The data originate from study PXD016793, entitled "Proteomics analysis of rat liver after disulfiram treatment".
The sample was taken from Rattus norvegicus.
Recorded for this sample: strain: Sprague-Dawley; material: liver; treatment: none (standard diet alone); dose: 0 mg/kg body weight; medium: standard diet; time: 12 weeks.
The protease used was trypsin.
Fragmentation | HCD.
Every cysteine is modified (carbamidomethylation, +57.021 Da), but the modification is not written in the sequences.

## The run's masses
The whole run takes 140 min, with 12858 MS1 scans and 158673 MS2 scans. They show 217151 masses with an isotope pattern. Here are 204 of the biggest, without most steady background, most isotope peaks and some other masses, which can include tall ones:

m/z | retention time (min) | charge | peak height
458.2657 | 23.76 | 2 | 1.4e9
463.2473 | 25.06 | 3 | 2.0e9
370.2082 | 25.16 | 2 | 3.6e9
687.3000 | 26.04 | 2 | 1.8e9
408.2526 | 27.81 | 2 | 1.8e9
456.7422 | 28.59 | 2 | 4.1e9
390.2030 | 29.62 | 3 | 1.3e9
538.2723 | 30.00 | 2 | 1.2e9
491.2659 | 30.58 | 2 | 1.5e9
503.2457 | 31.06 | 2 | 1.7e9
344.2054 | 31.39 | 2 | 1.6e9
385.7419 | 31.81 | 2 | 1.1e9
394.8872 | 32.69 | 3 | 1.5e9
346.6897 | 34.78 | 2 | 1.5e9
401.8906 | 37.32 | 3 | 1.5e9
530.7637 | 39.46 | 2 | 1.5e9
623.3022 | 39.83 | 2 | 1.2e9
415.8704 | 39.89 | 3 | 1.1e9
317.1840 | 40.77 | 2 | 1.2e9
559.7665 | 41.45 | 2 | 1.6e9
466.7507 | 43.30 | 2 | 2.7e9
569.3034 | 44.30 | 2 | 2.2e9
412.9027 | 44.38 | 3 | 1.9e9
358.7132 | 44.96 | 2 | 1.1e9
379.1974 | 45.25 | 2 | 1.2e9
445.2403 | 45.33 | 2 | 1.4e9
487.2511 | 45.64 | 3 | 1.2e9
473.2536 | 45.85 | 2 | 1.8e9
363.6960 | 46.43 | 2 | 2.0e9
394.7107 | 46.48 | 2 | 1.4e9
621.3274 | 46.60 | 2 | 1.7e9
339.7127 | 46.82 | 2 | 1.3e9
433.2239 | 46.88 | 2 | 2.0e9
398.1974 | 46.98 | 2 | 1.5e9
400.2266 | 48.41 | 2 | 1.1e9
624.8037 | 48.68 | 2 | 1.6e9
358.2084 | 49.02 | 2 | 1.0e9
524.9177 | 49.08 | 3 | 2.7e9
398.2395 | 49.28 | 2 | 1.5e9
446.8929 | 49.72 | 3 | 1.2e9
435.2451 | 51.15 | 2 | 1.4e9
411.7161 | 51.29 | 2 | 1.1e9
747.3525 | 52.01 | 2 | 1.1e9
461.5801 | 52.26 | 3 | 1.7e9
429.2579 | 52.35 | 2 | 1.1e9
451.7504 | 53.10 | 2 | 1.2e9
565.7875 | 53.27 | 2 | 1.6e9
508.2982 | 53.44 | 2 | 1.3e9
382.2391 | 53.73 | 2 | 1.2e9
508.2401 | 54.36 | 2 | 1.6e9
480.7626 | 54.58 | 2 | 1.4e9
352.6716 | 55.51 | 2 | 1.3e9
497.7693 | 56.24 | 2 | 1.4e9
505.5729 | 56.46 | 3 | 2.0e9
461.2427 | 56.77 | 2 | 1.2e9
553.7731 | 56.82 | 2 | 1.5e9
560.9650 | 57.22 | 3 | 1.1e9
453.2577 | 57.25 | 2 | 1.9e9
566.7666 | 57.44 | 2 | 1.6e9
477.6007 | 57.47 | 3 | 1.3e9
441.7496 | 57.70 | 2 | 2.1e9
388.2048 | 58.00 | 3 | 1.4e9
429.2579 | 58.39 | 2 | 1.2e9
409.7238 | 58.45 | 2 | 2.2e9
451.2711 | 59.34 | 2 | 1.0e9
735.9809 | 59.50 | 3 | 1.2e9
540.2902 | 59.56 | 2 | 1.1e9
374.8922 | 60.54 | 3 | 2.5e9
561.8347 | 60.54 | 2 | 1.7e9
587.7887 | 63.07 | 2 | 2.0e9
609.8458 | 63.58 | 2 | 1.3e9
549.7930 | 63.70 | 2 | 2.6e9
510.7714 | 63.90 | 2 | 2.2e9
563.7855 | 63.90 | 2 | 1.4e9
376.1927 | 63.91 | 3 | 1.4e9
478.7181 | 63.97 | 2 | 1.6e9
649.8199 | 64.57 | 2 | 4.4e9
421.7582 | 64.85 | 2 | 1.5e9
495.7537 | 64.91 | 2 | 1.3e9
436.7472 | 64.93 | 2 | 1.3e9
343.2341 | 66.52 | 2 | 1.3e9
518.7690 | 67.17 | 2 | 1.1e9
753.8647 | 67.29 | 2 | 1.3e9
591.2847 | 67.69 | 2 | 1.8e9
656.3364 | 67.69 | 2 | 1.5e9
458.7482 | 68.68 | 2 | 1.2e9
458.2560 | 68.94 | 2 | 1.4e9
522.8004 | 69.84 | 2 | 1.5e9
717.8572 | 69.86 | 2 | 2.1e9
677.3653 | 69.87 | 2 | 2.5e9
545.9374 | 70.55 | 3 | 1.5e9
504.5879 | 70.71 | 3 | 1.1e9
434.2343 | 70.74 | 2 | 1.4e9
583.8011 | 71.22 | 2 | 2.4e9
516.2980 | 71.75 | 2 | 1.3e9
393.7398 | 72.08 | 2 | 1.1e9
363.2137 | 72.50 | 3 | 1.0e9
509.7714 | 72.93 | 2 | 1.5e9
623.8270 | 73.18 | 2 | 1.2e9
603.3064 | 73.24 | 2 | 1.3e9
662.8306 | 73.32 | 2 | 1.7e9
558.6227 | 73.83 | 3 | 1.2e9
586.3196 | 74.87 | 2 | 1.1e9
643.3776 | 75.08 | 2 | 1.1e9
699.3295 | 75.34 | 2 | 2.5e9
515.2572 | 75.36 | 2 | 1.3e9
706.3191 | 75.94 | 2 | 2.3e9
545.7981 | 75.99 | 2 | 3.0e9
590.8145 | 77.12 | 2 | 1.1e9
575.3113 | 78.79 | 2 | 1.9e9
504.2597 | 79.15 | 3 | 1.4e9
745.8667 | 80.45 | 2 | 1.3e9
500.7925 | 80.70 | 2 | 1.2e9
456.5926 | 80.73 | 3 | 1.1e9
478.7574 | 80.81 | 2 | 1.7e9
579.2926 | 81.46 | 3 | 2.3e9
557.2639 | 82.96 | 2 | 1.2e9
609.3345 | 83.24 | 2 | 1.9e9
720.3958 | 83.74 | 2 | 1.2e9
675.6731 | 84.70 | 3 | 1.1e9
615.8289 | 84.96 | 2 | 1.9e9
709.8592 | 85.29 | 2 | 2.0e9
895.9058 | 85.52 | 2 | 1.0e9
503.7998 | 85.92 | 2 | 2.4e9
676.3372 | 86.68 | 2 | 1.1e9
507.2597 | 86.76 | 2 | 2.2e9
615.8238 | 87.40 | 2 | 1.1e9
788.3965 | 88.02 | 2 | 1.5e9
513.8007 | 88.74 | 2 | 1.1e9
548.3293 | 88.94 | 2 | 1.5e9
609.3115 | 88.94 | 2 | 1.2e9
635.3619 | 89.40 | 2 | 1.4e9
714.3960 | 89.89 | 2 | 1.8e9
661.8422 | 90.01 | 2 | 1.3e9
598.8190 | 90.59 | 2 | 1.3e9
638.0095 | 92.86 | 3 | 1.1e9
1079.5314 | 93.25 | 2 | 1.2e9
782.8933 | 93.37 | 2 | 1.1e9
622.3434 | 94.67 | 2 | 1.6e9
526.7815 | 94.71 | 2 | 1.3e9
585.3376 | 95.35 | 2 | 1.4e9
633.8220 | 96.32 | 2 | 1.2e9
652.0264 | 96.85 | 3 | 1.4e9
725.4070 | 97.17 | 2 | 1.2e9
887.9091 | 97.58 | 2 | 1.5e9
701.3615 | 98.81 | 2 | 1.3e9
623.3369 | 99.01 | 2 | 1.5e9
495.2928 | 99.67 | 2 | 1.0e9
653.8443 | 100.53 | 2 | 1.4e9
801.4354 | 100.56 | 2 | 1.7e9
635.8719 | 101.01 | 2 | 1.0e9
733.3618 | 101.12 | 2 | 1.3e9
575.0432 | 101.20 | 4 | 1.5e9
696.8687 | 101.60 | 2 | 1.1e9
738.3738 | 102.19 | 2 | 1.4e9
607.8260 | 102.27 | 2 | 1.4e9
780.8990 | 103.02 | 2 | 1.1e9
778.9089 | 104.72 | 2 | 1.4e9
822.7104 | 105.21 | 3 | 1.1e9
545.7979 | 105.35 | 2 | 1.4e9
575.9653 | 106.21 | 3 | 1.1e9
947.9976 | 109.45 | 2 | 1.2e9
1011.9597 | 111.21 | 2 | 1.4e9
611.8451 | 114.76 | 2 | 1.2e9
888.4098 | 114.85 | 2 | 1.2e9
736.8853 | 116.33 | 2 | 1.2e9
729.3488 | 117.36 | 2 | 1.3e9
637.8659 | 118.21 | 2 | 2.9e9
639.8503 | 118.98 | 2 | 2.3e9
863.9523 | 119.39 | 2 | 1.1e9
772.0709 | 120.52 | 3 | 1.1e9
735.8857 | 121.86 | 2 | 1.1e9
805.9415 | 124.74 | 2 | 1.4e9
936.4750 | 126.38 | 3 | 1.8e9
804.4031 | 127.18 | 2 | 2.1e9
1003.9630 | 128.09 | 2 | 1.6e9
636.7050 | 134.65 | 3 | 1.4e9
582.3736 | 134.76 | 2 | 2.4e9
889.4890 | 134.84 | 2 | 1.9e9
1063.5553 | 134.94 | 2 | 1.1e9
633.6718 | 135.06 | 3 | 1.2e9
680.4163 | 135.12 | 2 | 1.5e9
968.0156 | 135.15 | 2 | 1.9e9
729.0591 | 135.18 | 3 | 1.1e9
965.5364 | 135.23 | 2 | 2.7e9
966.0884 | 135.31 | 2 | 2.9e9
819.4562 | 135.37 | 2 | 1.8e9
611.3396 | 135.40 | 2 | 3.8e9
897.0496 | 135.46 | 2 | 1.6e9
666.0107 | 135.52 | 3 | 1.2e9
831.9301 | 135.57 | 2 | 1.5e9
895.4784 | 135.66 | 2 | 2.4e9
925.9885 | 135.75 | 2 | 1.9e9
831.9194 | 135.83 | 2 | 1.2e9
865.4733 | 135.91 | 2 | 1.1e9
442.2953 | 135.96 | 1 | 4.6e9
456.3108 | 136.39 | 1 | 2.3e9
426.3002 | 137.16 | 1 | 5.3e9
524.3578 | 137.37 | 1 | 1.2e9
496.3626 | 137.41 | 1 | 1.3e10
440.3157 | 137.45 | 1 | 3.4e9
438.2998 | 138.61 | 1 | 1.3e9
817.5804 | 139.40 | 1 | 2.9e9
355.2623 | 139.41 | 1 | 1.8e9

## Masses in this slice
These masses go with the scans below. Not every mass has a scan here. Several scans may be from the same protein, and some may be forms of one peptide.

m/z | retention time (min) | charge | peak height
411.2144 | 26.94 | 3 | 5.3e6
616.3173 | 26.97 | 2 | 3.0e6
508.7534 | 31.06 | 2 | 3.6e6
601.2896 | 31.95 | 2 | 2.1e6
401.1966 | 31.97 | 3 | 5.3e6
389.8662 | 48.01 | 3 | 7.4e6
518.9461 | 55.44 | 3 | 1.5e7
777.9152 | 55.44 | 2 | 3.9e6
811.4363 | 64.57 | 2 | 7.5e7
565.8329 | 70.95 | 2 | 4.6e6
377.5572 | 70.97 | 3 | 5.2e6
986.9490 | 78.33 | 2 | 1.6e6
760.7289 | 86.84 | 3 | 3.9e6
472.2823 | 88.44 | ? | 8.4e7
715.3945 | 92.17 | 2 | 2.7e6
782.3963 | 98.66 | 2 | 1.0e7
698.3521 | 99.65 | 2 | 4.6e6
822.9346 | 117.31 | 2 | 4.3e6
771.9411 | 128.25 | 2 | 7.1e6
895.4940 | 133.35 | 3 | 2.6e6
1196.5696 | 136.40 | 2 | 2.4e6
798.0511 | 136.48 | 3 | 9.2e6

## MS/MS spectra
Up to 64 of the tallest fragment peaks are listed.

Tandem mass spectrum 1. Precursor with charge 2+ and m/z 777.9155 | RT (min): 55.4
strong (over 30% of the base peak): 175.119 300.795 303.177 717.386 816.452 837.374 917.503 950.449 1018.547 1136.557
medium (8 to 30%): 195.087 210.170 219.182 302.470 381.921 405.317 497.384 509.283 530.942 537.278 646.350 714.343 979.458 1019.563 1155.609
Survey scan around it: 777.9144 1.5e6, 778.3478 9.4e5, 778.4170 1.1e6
Proposed peptide: LTQGHTTVAELTQR
Probability: 0.99
From: Plectin (Plec, P30427)
Ions assigned: 1018.547 [y9]; 917.503 [y8]; 717.386 [y6]; 816.452 [y7]; 175.119 [y1]; 303.177 [y2]; 509.283 [a5]; 537.278 [b5]; 646.350 [y5]; 1155.609 [y10]; 195.087 [internal GH]

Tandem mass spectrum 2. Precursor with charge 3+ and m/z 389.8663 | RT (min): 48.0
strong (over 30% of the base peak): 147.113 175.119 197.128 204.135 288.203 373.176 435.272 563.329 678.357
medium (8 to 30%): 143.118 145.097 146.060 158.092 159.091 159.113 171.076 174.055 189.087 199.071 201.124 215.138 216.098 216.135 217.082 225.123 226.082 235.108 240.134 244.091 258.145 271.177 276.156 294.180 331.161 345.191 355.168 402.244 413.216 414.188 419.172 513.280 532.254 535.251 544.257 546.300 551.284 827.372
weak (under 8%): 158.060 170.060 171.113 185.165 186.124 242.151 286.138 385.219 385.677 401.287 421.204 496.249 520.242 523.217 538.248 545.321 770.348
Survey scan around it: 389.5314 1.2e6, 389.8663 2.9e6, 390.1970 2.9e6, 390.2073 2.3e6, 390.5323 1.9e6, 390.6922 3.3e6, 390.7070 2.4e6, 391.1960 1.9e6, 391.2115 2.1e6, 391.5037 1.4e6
Proposed peptide: AGLVGPEMHEK
Probability: 0.99
From: Plectin (Plec, P30427)
Ions assigned: 147.113 [y1]; 258.145 [y2-H2O]; 276.156 [y2]; 827.372 [y7]; 544.257 [y4]; 413.216 [y3]; 414.188 [y7^2]; 242.151 [b3]; 385.677 [y6^2]; 770.348 [y6]

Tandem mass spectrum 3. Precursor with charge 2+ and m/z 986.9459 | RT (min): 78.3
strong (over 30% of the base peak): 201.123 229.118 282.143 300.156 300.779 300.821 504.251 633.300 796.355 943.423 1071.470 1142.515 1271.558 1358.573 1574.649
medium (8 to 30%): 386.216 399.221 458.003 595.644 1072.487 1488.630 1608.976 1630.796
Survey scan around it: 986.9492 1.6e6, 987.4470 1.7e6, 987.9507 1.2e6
Proposed peptide: EVAVSESEAQFYEQNSR
Probability: 0.99
From: Alpha-N-acetylglucosaminidase (Naglu, D3ZZL3)
Ions assigned: 1574.649 [y13]; 300.156 [b3]; 1142.515 [y9]; 229.118 [b2]; 1358.573 [y11]; 943.423 [y7]; 796.355 [y6]; 201.123 [a2]; 504.251 [y4]; 633.300 [y5]; 282.143 [b3-H2O]; 1071.470 [y8]; 1271.558 [y10]; 399.221 [b4]

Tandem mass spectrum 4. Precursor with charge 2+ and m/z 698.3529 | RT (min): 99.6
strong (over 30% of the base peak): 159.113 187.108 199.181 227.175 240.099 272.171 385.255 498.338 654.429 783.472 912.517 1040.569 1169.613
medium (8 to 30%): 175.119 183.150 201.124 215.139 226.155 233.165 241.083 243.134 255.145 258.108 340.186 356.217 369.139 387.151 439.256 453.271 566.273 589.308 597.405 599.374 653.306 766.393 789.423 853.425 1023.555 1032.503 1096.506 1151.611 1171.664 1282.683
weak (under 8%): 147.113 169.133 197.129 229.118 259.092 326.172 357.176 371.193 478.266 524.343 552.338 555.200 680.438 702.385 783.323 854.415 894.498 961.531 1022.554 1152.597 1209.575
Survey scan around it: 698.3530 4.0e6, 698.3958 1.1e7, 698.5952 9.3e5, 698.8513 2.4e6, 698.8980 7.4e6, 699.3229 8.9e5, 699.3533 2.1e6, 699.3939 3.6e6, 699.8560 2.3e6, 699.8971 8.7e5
Proposed peptide: SVLDQSISPFM[+15.9949]R
Probability: 0.90
From: Sulfotransferase 1C2 (Sult1c2, Q9WUW8)
Ions assigned: 159.113 [a2]; 187.108 [b2]; 653.306 [y5]; 175.119 [y1]; 853.425 [y7]; 566.273 [y4]; 589.308 [y5-CH4SO]; 1096.506 [y9]; 789.423 [y7-CH4SO]; 766.393 [y6]
Another precursor seems to contribute: ILEQEEGVLLPR, 2+, precursor 698.40. Ions: 227.175 [b2]; 272.171 [y2]; 356.217 [b3]; 385.255 [y3]; 498.338 [y4]; 597.405 [y5]; 654.429 [y6]; 783.472 [y7]; 912.517 [y8]; 1040.569 [y9]; 1169.613 [y10]

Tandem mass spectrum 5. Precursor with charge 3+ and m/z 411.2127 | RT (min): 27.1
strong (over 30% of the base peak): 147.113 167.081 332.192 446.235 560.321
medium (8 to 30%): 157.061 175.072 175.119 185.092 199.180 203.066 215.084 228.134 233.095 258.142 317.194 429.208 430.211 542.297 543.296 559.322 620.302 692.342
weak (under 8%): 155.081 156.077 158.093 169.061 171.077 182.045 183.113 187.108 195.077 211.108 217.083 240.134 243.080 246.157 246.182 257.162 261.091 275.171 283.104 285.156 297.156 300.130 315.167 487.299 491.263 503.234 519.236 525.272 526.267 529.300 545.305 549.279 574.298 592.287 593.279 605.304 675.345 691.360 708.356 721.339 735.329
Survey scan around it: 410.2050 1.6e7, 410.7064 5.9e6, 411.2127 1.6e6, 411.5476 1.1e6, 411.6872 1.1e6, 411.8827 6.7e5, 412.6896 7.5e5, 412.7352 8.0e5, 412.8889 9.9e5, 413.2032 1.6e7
Proposed peptide: SKELAEQEAAR
Probability: 0.99
From: Plectin (Plec, P30427)
Ions assigned: 446.235 [y4]; 175.119 [y1]; 429.208 [y4-NH3]; 317.194 [y3]; 529.300 [b5]; 246.157 [y2]; 574.298 [y5]; 158.093 [y1-NH3]

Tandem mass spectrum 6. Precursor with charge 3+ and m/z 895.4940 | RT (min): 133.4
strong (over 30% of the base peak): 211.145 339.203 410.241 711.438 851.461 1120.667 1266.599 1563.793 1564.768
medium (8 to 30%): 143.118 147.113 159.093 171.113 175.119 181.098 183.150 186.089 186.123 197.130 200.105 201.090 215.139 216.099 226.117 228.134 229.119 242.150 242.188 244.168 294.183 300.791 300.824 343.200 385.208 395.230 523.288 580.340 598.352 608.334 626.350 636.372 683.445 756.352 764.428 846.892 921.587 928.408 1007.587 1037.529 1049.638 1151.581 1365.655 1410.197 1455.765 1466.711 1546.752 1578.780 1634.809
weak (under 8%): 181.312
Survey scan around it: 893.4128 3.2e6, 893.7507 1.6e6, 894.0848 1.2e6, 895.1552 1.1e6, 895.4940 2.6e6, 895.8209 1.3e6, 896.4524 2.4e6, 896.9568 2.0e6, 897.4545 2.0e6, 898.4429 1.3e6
Proposed peptide: LKEVAGIPLQAPTVDNWSQIQTFK picked at isotope +1
Probability: 0.90
From: Sulfotransferase 1C2 (Sult1c2, Q9WUW8)
Ions assigned: 711.438 [b7]; 851.461 [y7]; 1563.793 [y13]; 339.203 [internal PLQ]; 1266.599 [y10]; 410.241 [internal PLQA]; 1120.667 [b11]; 211.145 [internal IP]; 523.288 [y4]; 183.150 [internal IP-CO]; 395.230 [y3]; 598.352 [b6]; 1037.529 [y8]; 636.372 [y5]; 764.428 [y6]; 683.445 [a7]; 147.113 [y1]; 1151.581 [y9]; 171.113 [internal VA]; 1049.638 [b10]; 1365.655 [y11]; 1634.809 [y14]; 242.188 [b2]; 1546.752 [y13-NH3]; 143.118 [internal VA-CO]; 294.183 [y2]; 242.150 [internal LQ]; 159.093 [immonium W]; 1466.711 [y12]; 580.340 [b6-H2O]; 921.587 [b9]; 229.119 [internal EV]; 200.105 [internal QA]; 228.134 [internal VAG]; 343.200 [internal IQT]; 216.099 [internal SQ]

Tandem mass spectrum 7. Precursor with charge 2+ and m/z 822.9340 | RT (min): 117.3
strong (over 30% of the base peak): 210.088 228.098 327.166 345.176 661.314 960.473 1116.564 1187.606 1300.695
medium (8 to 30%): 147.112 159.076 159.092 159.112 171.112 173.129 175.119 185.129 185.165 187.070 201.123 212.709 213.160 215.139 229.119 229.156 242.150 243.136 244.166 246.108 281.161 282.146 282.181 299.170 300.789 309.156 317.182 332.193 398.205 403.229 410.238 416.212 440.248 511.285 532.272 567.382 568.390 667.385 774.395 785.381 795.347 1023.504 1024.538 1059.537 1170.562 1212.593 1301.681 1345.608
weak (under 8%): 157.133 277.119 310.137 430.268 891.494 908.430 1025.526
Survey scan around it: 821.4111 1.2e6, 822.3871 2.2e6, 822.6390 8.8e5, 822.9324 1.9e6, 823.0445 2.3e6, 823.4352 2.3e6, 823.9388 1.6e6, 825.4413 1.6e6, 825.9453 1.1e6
Proposed peptide: GTSVIAGVWLEEAGQK
Probability: 0.99
From: Plectin (Plec, P30427)
Ions assigned: 1116.564 [y10]; 1187.606 [y11]; 960.473 [y8]; 327.166 [b4-H2O]; 1300.695 [y12]; 228.098 [b3-H2O]; 661.314 [y6]; 345.176 [b4]; 403.229 [y4]; 774.395 [y7]; 532.272 [y5]; 317.182 [a4]; 332.193 [y3]; 147.112 [y1]; 1059.537 [y9]; 159.076 [b2]; 185.165 [internal VI-CO]; 440.248 [b5-H2O]; 159.092 [immonium W]; 246.108 [b3]; 213.160 [internal VI]; 511.285 [b6-H2O]; 243.136 [internal LE]; 242.150 [internal IAG]; 185.129 [internal IA]; 215.139 [internal LE-CO]; 157.133 [internal IA-CO]

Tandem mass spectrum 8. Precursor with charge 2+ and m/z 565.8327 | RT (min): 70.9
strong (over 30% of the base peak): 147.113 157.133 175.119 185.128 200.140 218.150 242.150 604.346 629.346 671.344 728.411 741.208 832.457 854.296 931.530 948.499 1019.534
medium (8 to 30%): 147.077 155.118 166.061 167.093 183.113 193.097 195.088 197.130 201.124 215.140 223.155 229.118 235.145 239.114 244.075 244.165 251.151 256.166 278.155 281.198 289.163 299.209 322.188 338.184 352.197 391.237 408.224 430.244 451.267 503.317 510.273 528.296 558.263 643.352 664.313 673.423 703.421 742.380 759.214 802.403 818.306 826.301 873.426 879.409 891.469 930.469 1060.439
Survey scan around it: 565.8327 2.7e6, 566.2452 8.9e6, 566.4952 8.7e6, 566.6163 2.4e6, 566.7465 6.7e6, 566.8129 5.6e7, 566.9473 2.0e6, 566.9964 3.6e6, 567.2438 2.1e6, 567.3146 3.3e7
Proposed peptide: AKVEVPVGGFK
Probability: 0.99
From: Plectin (Plec, P30427)
Ions assigned: 604.346 [y6]; 147.113 [y1]; 931.530 [y9]; 200.140 [b2]; 832.457 [y8]; 703.421 [y7]; 408.224 [y4]; 299.209 [b3]; 183.113 [b2-NH3]; 281.198 [b3-H2O]

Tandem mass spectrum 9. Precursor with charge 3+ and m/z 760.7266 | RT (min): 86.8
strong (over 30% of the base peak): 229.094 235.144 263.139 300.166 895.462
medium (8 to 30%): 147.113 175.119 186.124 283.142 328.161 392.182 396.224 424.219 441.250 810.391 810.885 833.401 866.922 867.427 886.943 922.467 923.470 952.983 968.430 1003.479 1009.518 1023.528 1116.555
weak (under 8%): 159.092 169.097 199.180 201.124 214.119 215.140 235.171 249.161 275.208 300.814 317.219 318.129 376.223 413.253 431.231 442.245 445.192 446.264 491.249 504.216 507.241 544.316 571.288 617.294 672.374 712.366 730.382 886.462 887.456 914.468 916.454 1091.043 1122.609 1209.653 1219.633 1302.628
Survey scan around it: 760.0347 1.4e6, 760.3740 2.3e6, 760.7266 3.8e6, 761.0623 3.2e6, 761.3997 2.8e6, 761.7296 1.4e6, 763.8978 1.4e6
Proposed peptide: VYLDPSTREPVTYSQLQQR
Probability: 0.99
From: Plectin (Plec, P30427)
Ions assigned: 895.462 [y15^2]; 235.144 [a2]; 263.139 [b2]; 1009.518 [y17^2]; 1023.528 [y8]; 952.983 [y16^2]; 175.119 [y1]; 922.467 [y7]; 392.182 [internal YLD]; 886.943 [y15-NH3^2]; 544.316 [y4]; 916.454 [b16-H2O^2]; 1091.043 [y18^2]; 491.249 [b4]; 431.231 [y3]; 1219.633 [y10]; 672.374 [y5]; 914.468 [b8-H2O]; 886.462 [y15-H2O^2]; 201.124 [internal VT]; 376.223 [b3]; 1122.609 [y9]; 571.288 [b10-NH3^2]

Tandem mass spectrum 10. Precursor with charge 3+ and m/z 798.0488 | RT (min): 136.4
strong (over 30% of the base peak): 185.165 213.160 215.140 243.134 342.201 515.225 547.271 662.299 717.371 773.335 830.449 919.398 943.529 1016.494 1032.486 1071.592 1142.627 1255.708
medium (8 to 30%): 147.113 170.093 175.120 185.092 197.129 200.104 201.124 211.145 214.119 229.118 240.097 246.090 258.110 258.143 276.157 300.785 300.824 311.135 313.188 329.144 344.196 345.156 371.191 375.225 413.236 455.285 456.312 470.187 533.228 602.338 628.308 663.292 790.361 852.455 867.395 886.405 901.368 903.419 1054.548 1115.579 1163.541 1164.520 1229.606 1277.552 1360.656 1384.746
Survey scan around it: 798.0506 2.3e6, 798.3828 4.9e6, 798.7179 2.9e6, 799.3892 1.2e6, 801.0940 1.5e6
Proposed peptide: SGTTWIQEIVDMIEQNGDVEK
Probability: 0.90
From: Sulfotransferase 1C2 (Sult1c2, Q9WUW8)
Ions assigned: 547.271 [y5]; 1016.494 [b9]; 515.225 [b5-H2O]; 903.419 [b8]; 258.143 [y2-H2O]; 147.113 [y1]; 1277.552 [y11]; 276.157 [y2]; 375.225 [y3]; 329.144 [b4-H2O]; 628.308 [b6-H2O]; 1115.579 [b10]; 533.228 [b5]; 886.405 [b8-NH3]

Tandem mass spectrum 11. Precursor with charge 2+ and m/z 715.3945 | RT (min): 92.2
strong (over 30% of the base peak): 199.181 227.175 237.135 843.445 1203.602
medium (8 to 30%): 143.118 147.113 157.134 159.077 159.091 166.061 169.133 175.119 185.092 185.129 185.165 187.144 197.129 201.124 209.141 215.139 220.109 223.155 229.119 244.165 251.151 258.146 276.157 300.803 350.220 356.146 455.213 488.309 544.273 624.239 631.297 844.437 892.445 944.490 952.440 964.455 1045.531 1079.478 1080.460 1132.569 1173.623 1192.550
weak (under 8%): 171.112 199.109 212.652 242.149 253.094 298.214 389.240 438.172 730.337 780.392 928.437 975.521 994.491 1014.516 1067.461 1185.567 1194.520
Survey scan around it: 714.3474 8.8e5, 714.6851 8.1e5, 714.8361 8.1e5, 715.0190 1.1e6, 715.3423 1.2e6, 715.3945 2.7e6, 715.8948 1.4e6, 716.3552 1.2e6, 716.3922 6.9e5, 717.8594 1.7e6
Proposed peptide: LLASTTPEEVLEK
Probability: 0.99
From: UPF0235 protein C15orf40 homolog (Q505I4)
Ions assigned: 199.181 [a2]; 227.175 [b2]; 843.445 [y7]; 1203.602 [y11]; 1132.569 [y10]; 147.113 [y1]; 944.490 [y8]; 1045.531 [y9]; 455.213 [internal PEEV]; 201.124 [internal EV-CO]; 185.129 [internal LA]; 488.309 [y4]; 356.146 [internal PEE]; 229.119 [internal EV]; 258.146 [y2-H2O]; 157.134 [internal LA-CO]; 276.157 [y2]; 159.077 [internal AS]; 199.109 [internal TP]; 389.240 [y3]; 298.214 [b3]; 171.112 [internal TP-CO]

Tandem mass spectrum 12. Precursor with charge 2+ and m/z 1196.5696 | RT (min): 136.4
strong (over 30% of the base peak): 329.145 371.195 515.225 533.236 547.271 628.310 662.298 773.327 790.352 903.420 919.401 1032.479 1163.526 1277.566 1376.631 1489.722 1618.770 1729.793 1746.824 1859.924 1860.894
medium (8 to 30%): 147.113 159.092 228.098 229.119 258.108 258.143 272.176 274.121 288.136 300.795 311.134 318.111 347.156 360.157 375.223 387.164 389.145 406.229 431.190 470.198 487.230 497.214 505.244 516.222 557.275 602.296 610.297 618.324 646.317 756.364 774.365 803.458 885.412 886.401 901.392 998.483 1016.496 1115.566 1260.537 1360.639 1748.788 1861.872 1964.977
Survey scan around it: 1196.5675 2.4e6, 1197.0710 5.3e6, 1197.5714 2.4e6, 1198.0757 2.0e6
The same neutral mass as scan 10, at another charge and at about the same time. Recurring here: scan 10's b5, b8, b9, b10, y1, y3, y5 and y11.
Proposed peptide: SGTTWIQEIVDMIEQNGDVEK
Probability: 0.90
Not ruled out: SGTTWIQEIVDMIQENGDVEK - 0.05
From: Sulfotransferase 1C2 (Sult1c2, Q9WUW8)
Ions assigned for the leading candidate: 1277.566 [y11]; 1376.631 [y12]; 515.225 [b5-H2O]; 547.271 [y5]; 1746.824 [y15]; 628.310 [b6-H2O]; 1489.722 [y13]; 1618.770 [y14]; 1729.793 [y15-NH3]; 533.236 [b5]; 903.420 [b8]; 1859.924 [y16]; 329.145 [b4-H2O]; 371.195 [internal IQE]; 505.244 [a5]; 885.412 [b8-H2O]; 288.136 [internal TW]; 1016.496 [b9]; 901.392 [y8-NH3]; 646.317 [b6]; 360.157 [internal DMI]; 159.092 [immonium W]; 375.223 [y3]; 229.119 [internal VE]; 1115.566 [b10]; 258.108 [internal QE]; 347.156 [b4]; 998.483 [b9-H2O]; 756.364 [b7-H2O]; 618.324 [a6]; 147.113 [y1]; 1260.537 [y11-NH3]; 557.275 [internal WIQE]; 258.143 [y2-H2O]; 886.401 [b8-NH3]; 228.098 [b3-H2O]

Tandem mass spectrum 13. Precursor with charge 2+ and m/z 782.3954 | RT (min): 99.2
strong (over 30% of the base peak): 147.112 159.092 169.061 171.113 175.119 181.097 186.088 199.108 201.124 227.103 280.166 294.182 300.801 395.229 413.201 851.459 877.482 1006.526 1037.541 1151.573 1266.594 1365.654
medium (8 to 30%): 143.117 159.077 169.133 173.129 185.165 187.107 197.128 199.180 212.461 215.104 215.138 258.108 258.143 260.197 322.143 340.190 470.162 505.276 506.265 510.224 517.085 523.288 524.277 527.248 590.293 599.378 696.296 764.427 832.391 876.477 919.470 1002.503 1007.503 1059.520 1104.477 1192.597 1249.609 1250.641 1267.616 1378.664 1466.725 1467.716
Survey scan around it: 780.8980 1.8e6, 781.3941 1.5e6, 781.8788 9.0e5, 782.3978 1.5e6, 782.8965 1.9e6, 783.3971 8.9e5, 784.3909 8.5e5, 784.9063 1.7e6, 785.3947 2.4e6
Proposed peptide: PTVDNWSQIQTFK
Probability: 0.99
From: Sulfotransferase 1C2 (Sult1c2, Q9WUW8)
Ions assigned: 199.108 [b2]; 851.459 [y7]; 181.097 [b2-H2O]; 147.112 [y1]; 171.113 [a2]; 395.229 [y3]; 413.201 [b4]; 294.182 [y2]; 1266.594 [y10]; 1037.541 [y8]; 1151.573 [y9]; 280.166 [b3-H2O]; 159.092 [immonium W]; 1365.654 [y11]; 201.124 [internal TV]; 523.288 [y4]; 173.129 [internal TV-CO]; 696.296 [b6-NH3]; 506.265 [y4-NH3]; 1467.716 [y12 13C]; 510.224 [b5-NH3]; 505.276 [y4-H2O]; 1466.725 [y12]; 187.107 [internal VD-CO]; 764.427 [y6]; 527.248 [b5]; 215.104 [internal VD]

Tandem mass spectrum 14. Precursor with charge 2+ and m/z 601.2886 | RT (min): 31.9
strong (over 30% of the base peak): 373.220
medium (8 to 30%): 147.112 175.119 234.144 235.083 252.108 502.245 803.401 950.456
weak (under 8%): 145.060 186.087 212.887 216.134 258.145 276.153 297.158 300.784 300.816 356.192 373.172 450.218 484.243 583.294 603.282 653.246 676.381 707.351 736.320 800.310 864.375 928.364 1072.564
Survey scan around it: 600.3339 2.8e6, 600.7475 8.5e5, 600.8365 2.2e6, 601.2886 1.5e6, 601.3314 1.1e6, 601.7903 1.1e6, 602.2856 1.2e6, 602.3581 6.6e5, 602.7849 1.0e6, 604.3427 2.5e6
Proposed peptide: NHFTVAQNDR
Probability: 0.85
From: Sulfotransferase 1C2 (Sult1c2, Q9WUW8)
Ions assigned: 175.119 [y1]; 252.108 [b2]; 950.456 [y8]; 235.083 [b2-NH3]; 803.401 [y7]; 603.282 [y5]

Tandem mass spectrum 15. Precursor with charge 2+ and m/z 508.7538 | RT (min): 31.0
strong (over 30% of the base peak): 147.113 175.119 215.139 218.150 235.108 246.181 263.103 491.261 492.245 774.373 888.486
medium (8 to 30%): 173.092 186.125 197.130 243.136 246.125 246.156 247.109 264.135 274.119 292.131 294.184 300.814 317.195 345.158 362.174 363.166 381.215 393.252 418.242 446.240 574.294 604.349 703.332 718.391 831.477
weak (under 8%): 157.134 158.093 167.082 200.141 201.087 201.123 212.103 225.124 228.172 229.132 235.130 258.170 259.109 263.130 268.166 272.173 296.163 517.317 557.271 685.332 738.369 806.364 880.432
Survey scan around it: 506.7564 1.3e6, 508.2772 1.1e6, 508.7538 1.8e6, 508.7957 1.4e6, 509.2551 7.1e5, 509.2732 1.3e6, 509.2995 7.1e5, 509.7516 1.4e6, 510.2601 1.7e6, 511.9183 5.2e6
Relative to scan 5, this peptide measures about 215.12 Da lighter. The peaks in common include scan 5's y1, y2, y3, y4 and y5.
Proposed peptide: ELAEQEAAR
Probability: 0.99
From: Plectin (Plec, P30427)
Ions assigned: 215.139 [a2]; 774.373 [y7]; 175.119 [y1]; 574.294 [y5]; 703.332 [y6]; 446.240 [y4]; 243.136 [b2]; 317.195 [y3]; 246.156 [y2]; 225.124 [b2-H2O]; 557.271 [y5-NH3]; 158.093 [y1-NH3]; 685.332 [y6-H2O]; 296.163 [b3-H2O]; 229.132 [y2-NH3]

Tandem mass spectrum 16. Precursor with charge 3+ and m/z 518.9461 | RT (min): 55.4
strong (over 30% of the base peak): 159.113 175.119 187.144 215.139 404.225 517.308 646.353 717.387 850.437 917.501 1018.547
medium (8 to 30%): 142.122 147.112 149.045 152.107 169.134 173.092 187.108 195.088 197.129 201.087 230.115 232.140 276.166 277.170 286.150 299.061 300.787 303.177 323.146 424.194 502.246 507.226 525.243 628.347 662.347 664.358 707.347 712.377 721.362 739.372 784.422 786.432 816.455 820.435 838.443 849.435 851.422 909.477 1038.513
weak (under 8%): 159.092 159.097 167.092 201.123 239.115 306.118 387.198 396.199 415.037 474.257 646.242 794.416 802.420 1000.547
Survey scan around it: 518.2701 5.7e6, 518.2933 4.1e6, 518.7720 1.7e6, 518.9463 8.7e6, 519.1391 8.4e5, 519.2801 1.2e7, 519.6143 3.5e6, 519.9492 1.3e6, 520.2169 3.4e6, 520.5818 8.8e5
Same neutral mass as scan 1, at another charge and at about the same time. The peaks in common include scan 1's y1, y2, y5, y6, y7, y8 and y9.
Proposed peptide: LTQGHTTVAELTQR
Probability: 0.99
From: Plectin (Plec, P30427)
Ions assigned: 717.387 [y6]; 404.225 [y3]; 517.308 [y4]; 646.353 [y5]; 175.119 [y1]; 187.144 [a2]; 1018.547 [y9]; 215.139 [b2]; 917.501 [y8]; 816.455 [y7]; 195.088 [internal GH]; 303.177 [y2]; 286.150 [y2-NH3]; 201.087 [internal AE]; 909.477 [b9]; 739.372 [b7]; 197.129 [b2-H2O]; 820.435 [b8-H2O]; 173.092 [internal AE-CO]; 424.194 [internal TQGH]; 838.443 [b8]; 1038.513 [b10]; 230.115 [internal TQ]; 323.146 [internal QGH]; 628.347 [y5-H2O]; 239.115 [internal HT]; 387.198 [y3-NH3]; 201.123 [internal TV]; 1000.547 [y9-H2O]; 167.092 [internal GH-CO]

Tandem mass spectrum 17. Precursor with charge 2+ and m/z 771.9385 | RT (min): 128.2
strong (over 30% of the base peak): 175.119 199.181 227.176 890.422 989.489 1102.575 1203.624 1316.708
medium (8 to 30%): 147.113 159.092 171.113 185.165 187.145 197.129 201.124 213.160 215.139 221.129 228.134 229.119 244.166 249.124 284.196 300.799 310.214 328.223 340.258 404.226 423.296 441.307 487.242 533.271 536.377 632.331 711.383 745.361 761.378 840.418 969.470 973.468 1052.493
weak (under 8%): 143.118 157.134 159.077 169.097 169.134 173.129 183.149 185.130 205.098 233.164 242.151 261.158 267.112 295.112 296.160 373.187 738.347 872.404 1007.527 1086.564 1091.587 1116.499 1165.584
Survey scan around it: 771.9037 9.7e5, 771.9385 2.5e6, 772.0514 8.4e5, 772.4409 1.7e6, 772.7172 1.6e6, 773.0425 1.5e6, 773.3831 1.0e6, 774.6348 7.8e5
Proposed peptide: ILITIVEEVETQR
Probability: 0.99
From: Plectin (Plec, P30427)
Ions assigned: 989.489 [y8]; 227.176 [b2]; 1203.624 [y10]; 199.181 [a2]; 890.422 [y7]; 1316.708 [y11]; 1102.575 [y9]; 175.119 [y1]; 423.296 [b4-H2O]; 310.214 [internal LIT-H2O]; 215.139 [internal IT]; 761.378 [y6]; 187.145 [internal IT-CO]; 441.307 [b4]; 404.226 [y3]; 197.129 [internal IT-H2O]; 632.331 [y5]; 201.124 [internal VE-CO]; 328.223 [internal LIT]; 536.377 [b5-H2O]; 533.271 [y4]; 229.119 [internal VE]; 340.258 [b3]; 872.404 [y7-H2O]
Another precursor seems to contribute: VLHEEHVELLM[+15.9949]EEFEFLR, 3+, precursor 772.38. Ions: 213.160 [b2]; 711.383 [y5]; 745.361 [b6]; 969.470 [y7]; 973.468 [b8]; 1086.564 [b9]; 1116.499 [y8]

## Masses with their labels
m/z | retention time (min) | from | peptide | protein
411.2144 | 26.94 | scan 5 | SKELAEQEAAR | Plec
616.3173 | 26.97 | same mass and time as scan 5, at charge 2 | SKELAEQEAAR | Plec
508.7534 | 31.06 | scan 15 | ELAEQEAAR | Plec
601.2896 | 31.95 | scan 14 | NHFTVAQNDR | Sult1c2
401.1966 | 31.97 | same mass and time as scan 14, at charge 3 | NHFTVAQNDR | Sult1c2
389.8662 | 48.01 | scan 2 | AGLVGPEMHEK | Plec
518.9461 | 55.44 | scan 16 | LTQGHTTVAELTQR | Plec
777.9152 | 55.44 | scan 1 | LTQGHTTVAELTQR | Plec
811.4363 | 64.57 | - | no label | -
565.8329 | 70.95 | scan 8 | AKVEVPVGGFK | Plec
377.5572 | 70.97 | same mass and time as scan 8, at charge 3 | AKVEVPVGGFK | Plec
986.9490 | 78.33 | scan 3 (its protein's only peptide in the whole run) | EVAVSESEAQFYEQNSR | Naglu (rests on one peptide)
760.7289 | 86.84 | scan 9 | VYLDPSTREPVTYSQLQQR | Plec
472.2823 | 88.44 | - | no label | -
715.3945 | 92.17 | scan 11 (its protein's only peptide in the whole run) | LLASTTPEEVLEK | UPF0235 protein C15orf40 homolog (Q505I4) (rests on one peptide)
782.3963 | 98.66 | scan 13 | PTVDNWSQIQTFK | Sult1c2
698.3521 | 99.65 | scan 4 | SVLDQSISPFM[+15.9949]R | Sult1c2
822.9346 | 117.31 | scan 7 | GTSVIAGVWLEEAGQK | Plec
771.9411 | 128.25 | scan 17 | ILITIVEEVETQR | Plec
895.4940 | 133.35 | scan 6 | LKEVAGIPLQAPTVDNWSQIQTFK picked at isotope +1 | Sult1c2
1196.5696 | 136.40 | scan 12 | SGTTWIQEIVDMIEQNGDVEK | Sult1c2
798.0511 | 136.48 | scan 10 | SGTTWIQEIVDMIEQNGDVEK | Sult1c2

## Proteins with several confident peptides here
- Scans 1, 2, 5, 7, 8, 9, 15, 16 and 17: 8 peptides of Plectin (Plec, P30427). These scans cover residues 2101-2111, 2812-2825, 3162-3177, 3224-3234, 3320-3338, 3377-3387 and 3427-3439 of its 4687 residues.
- Scans 4, 6, 10, 12, 13 and 14: 5 peptides of Sulfotransferase 1C2 (Sult1c2, Q9WUW8). These scans cover residues 13-36, 50-70, 247-258 and 267-276 of its 296 residues.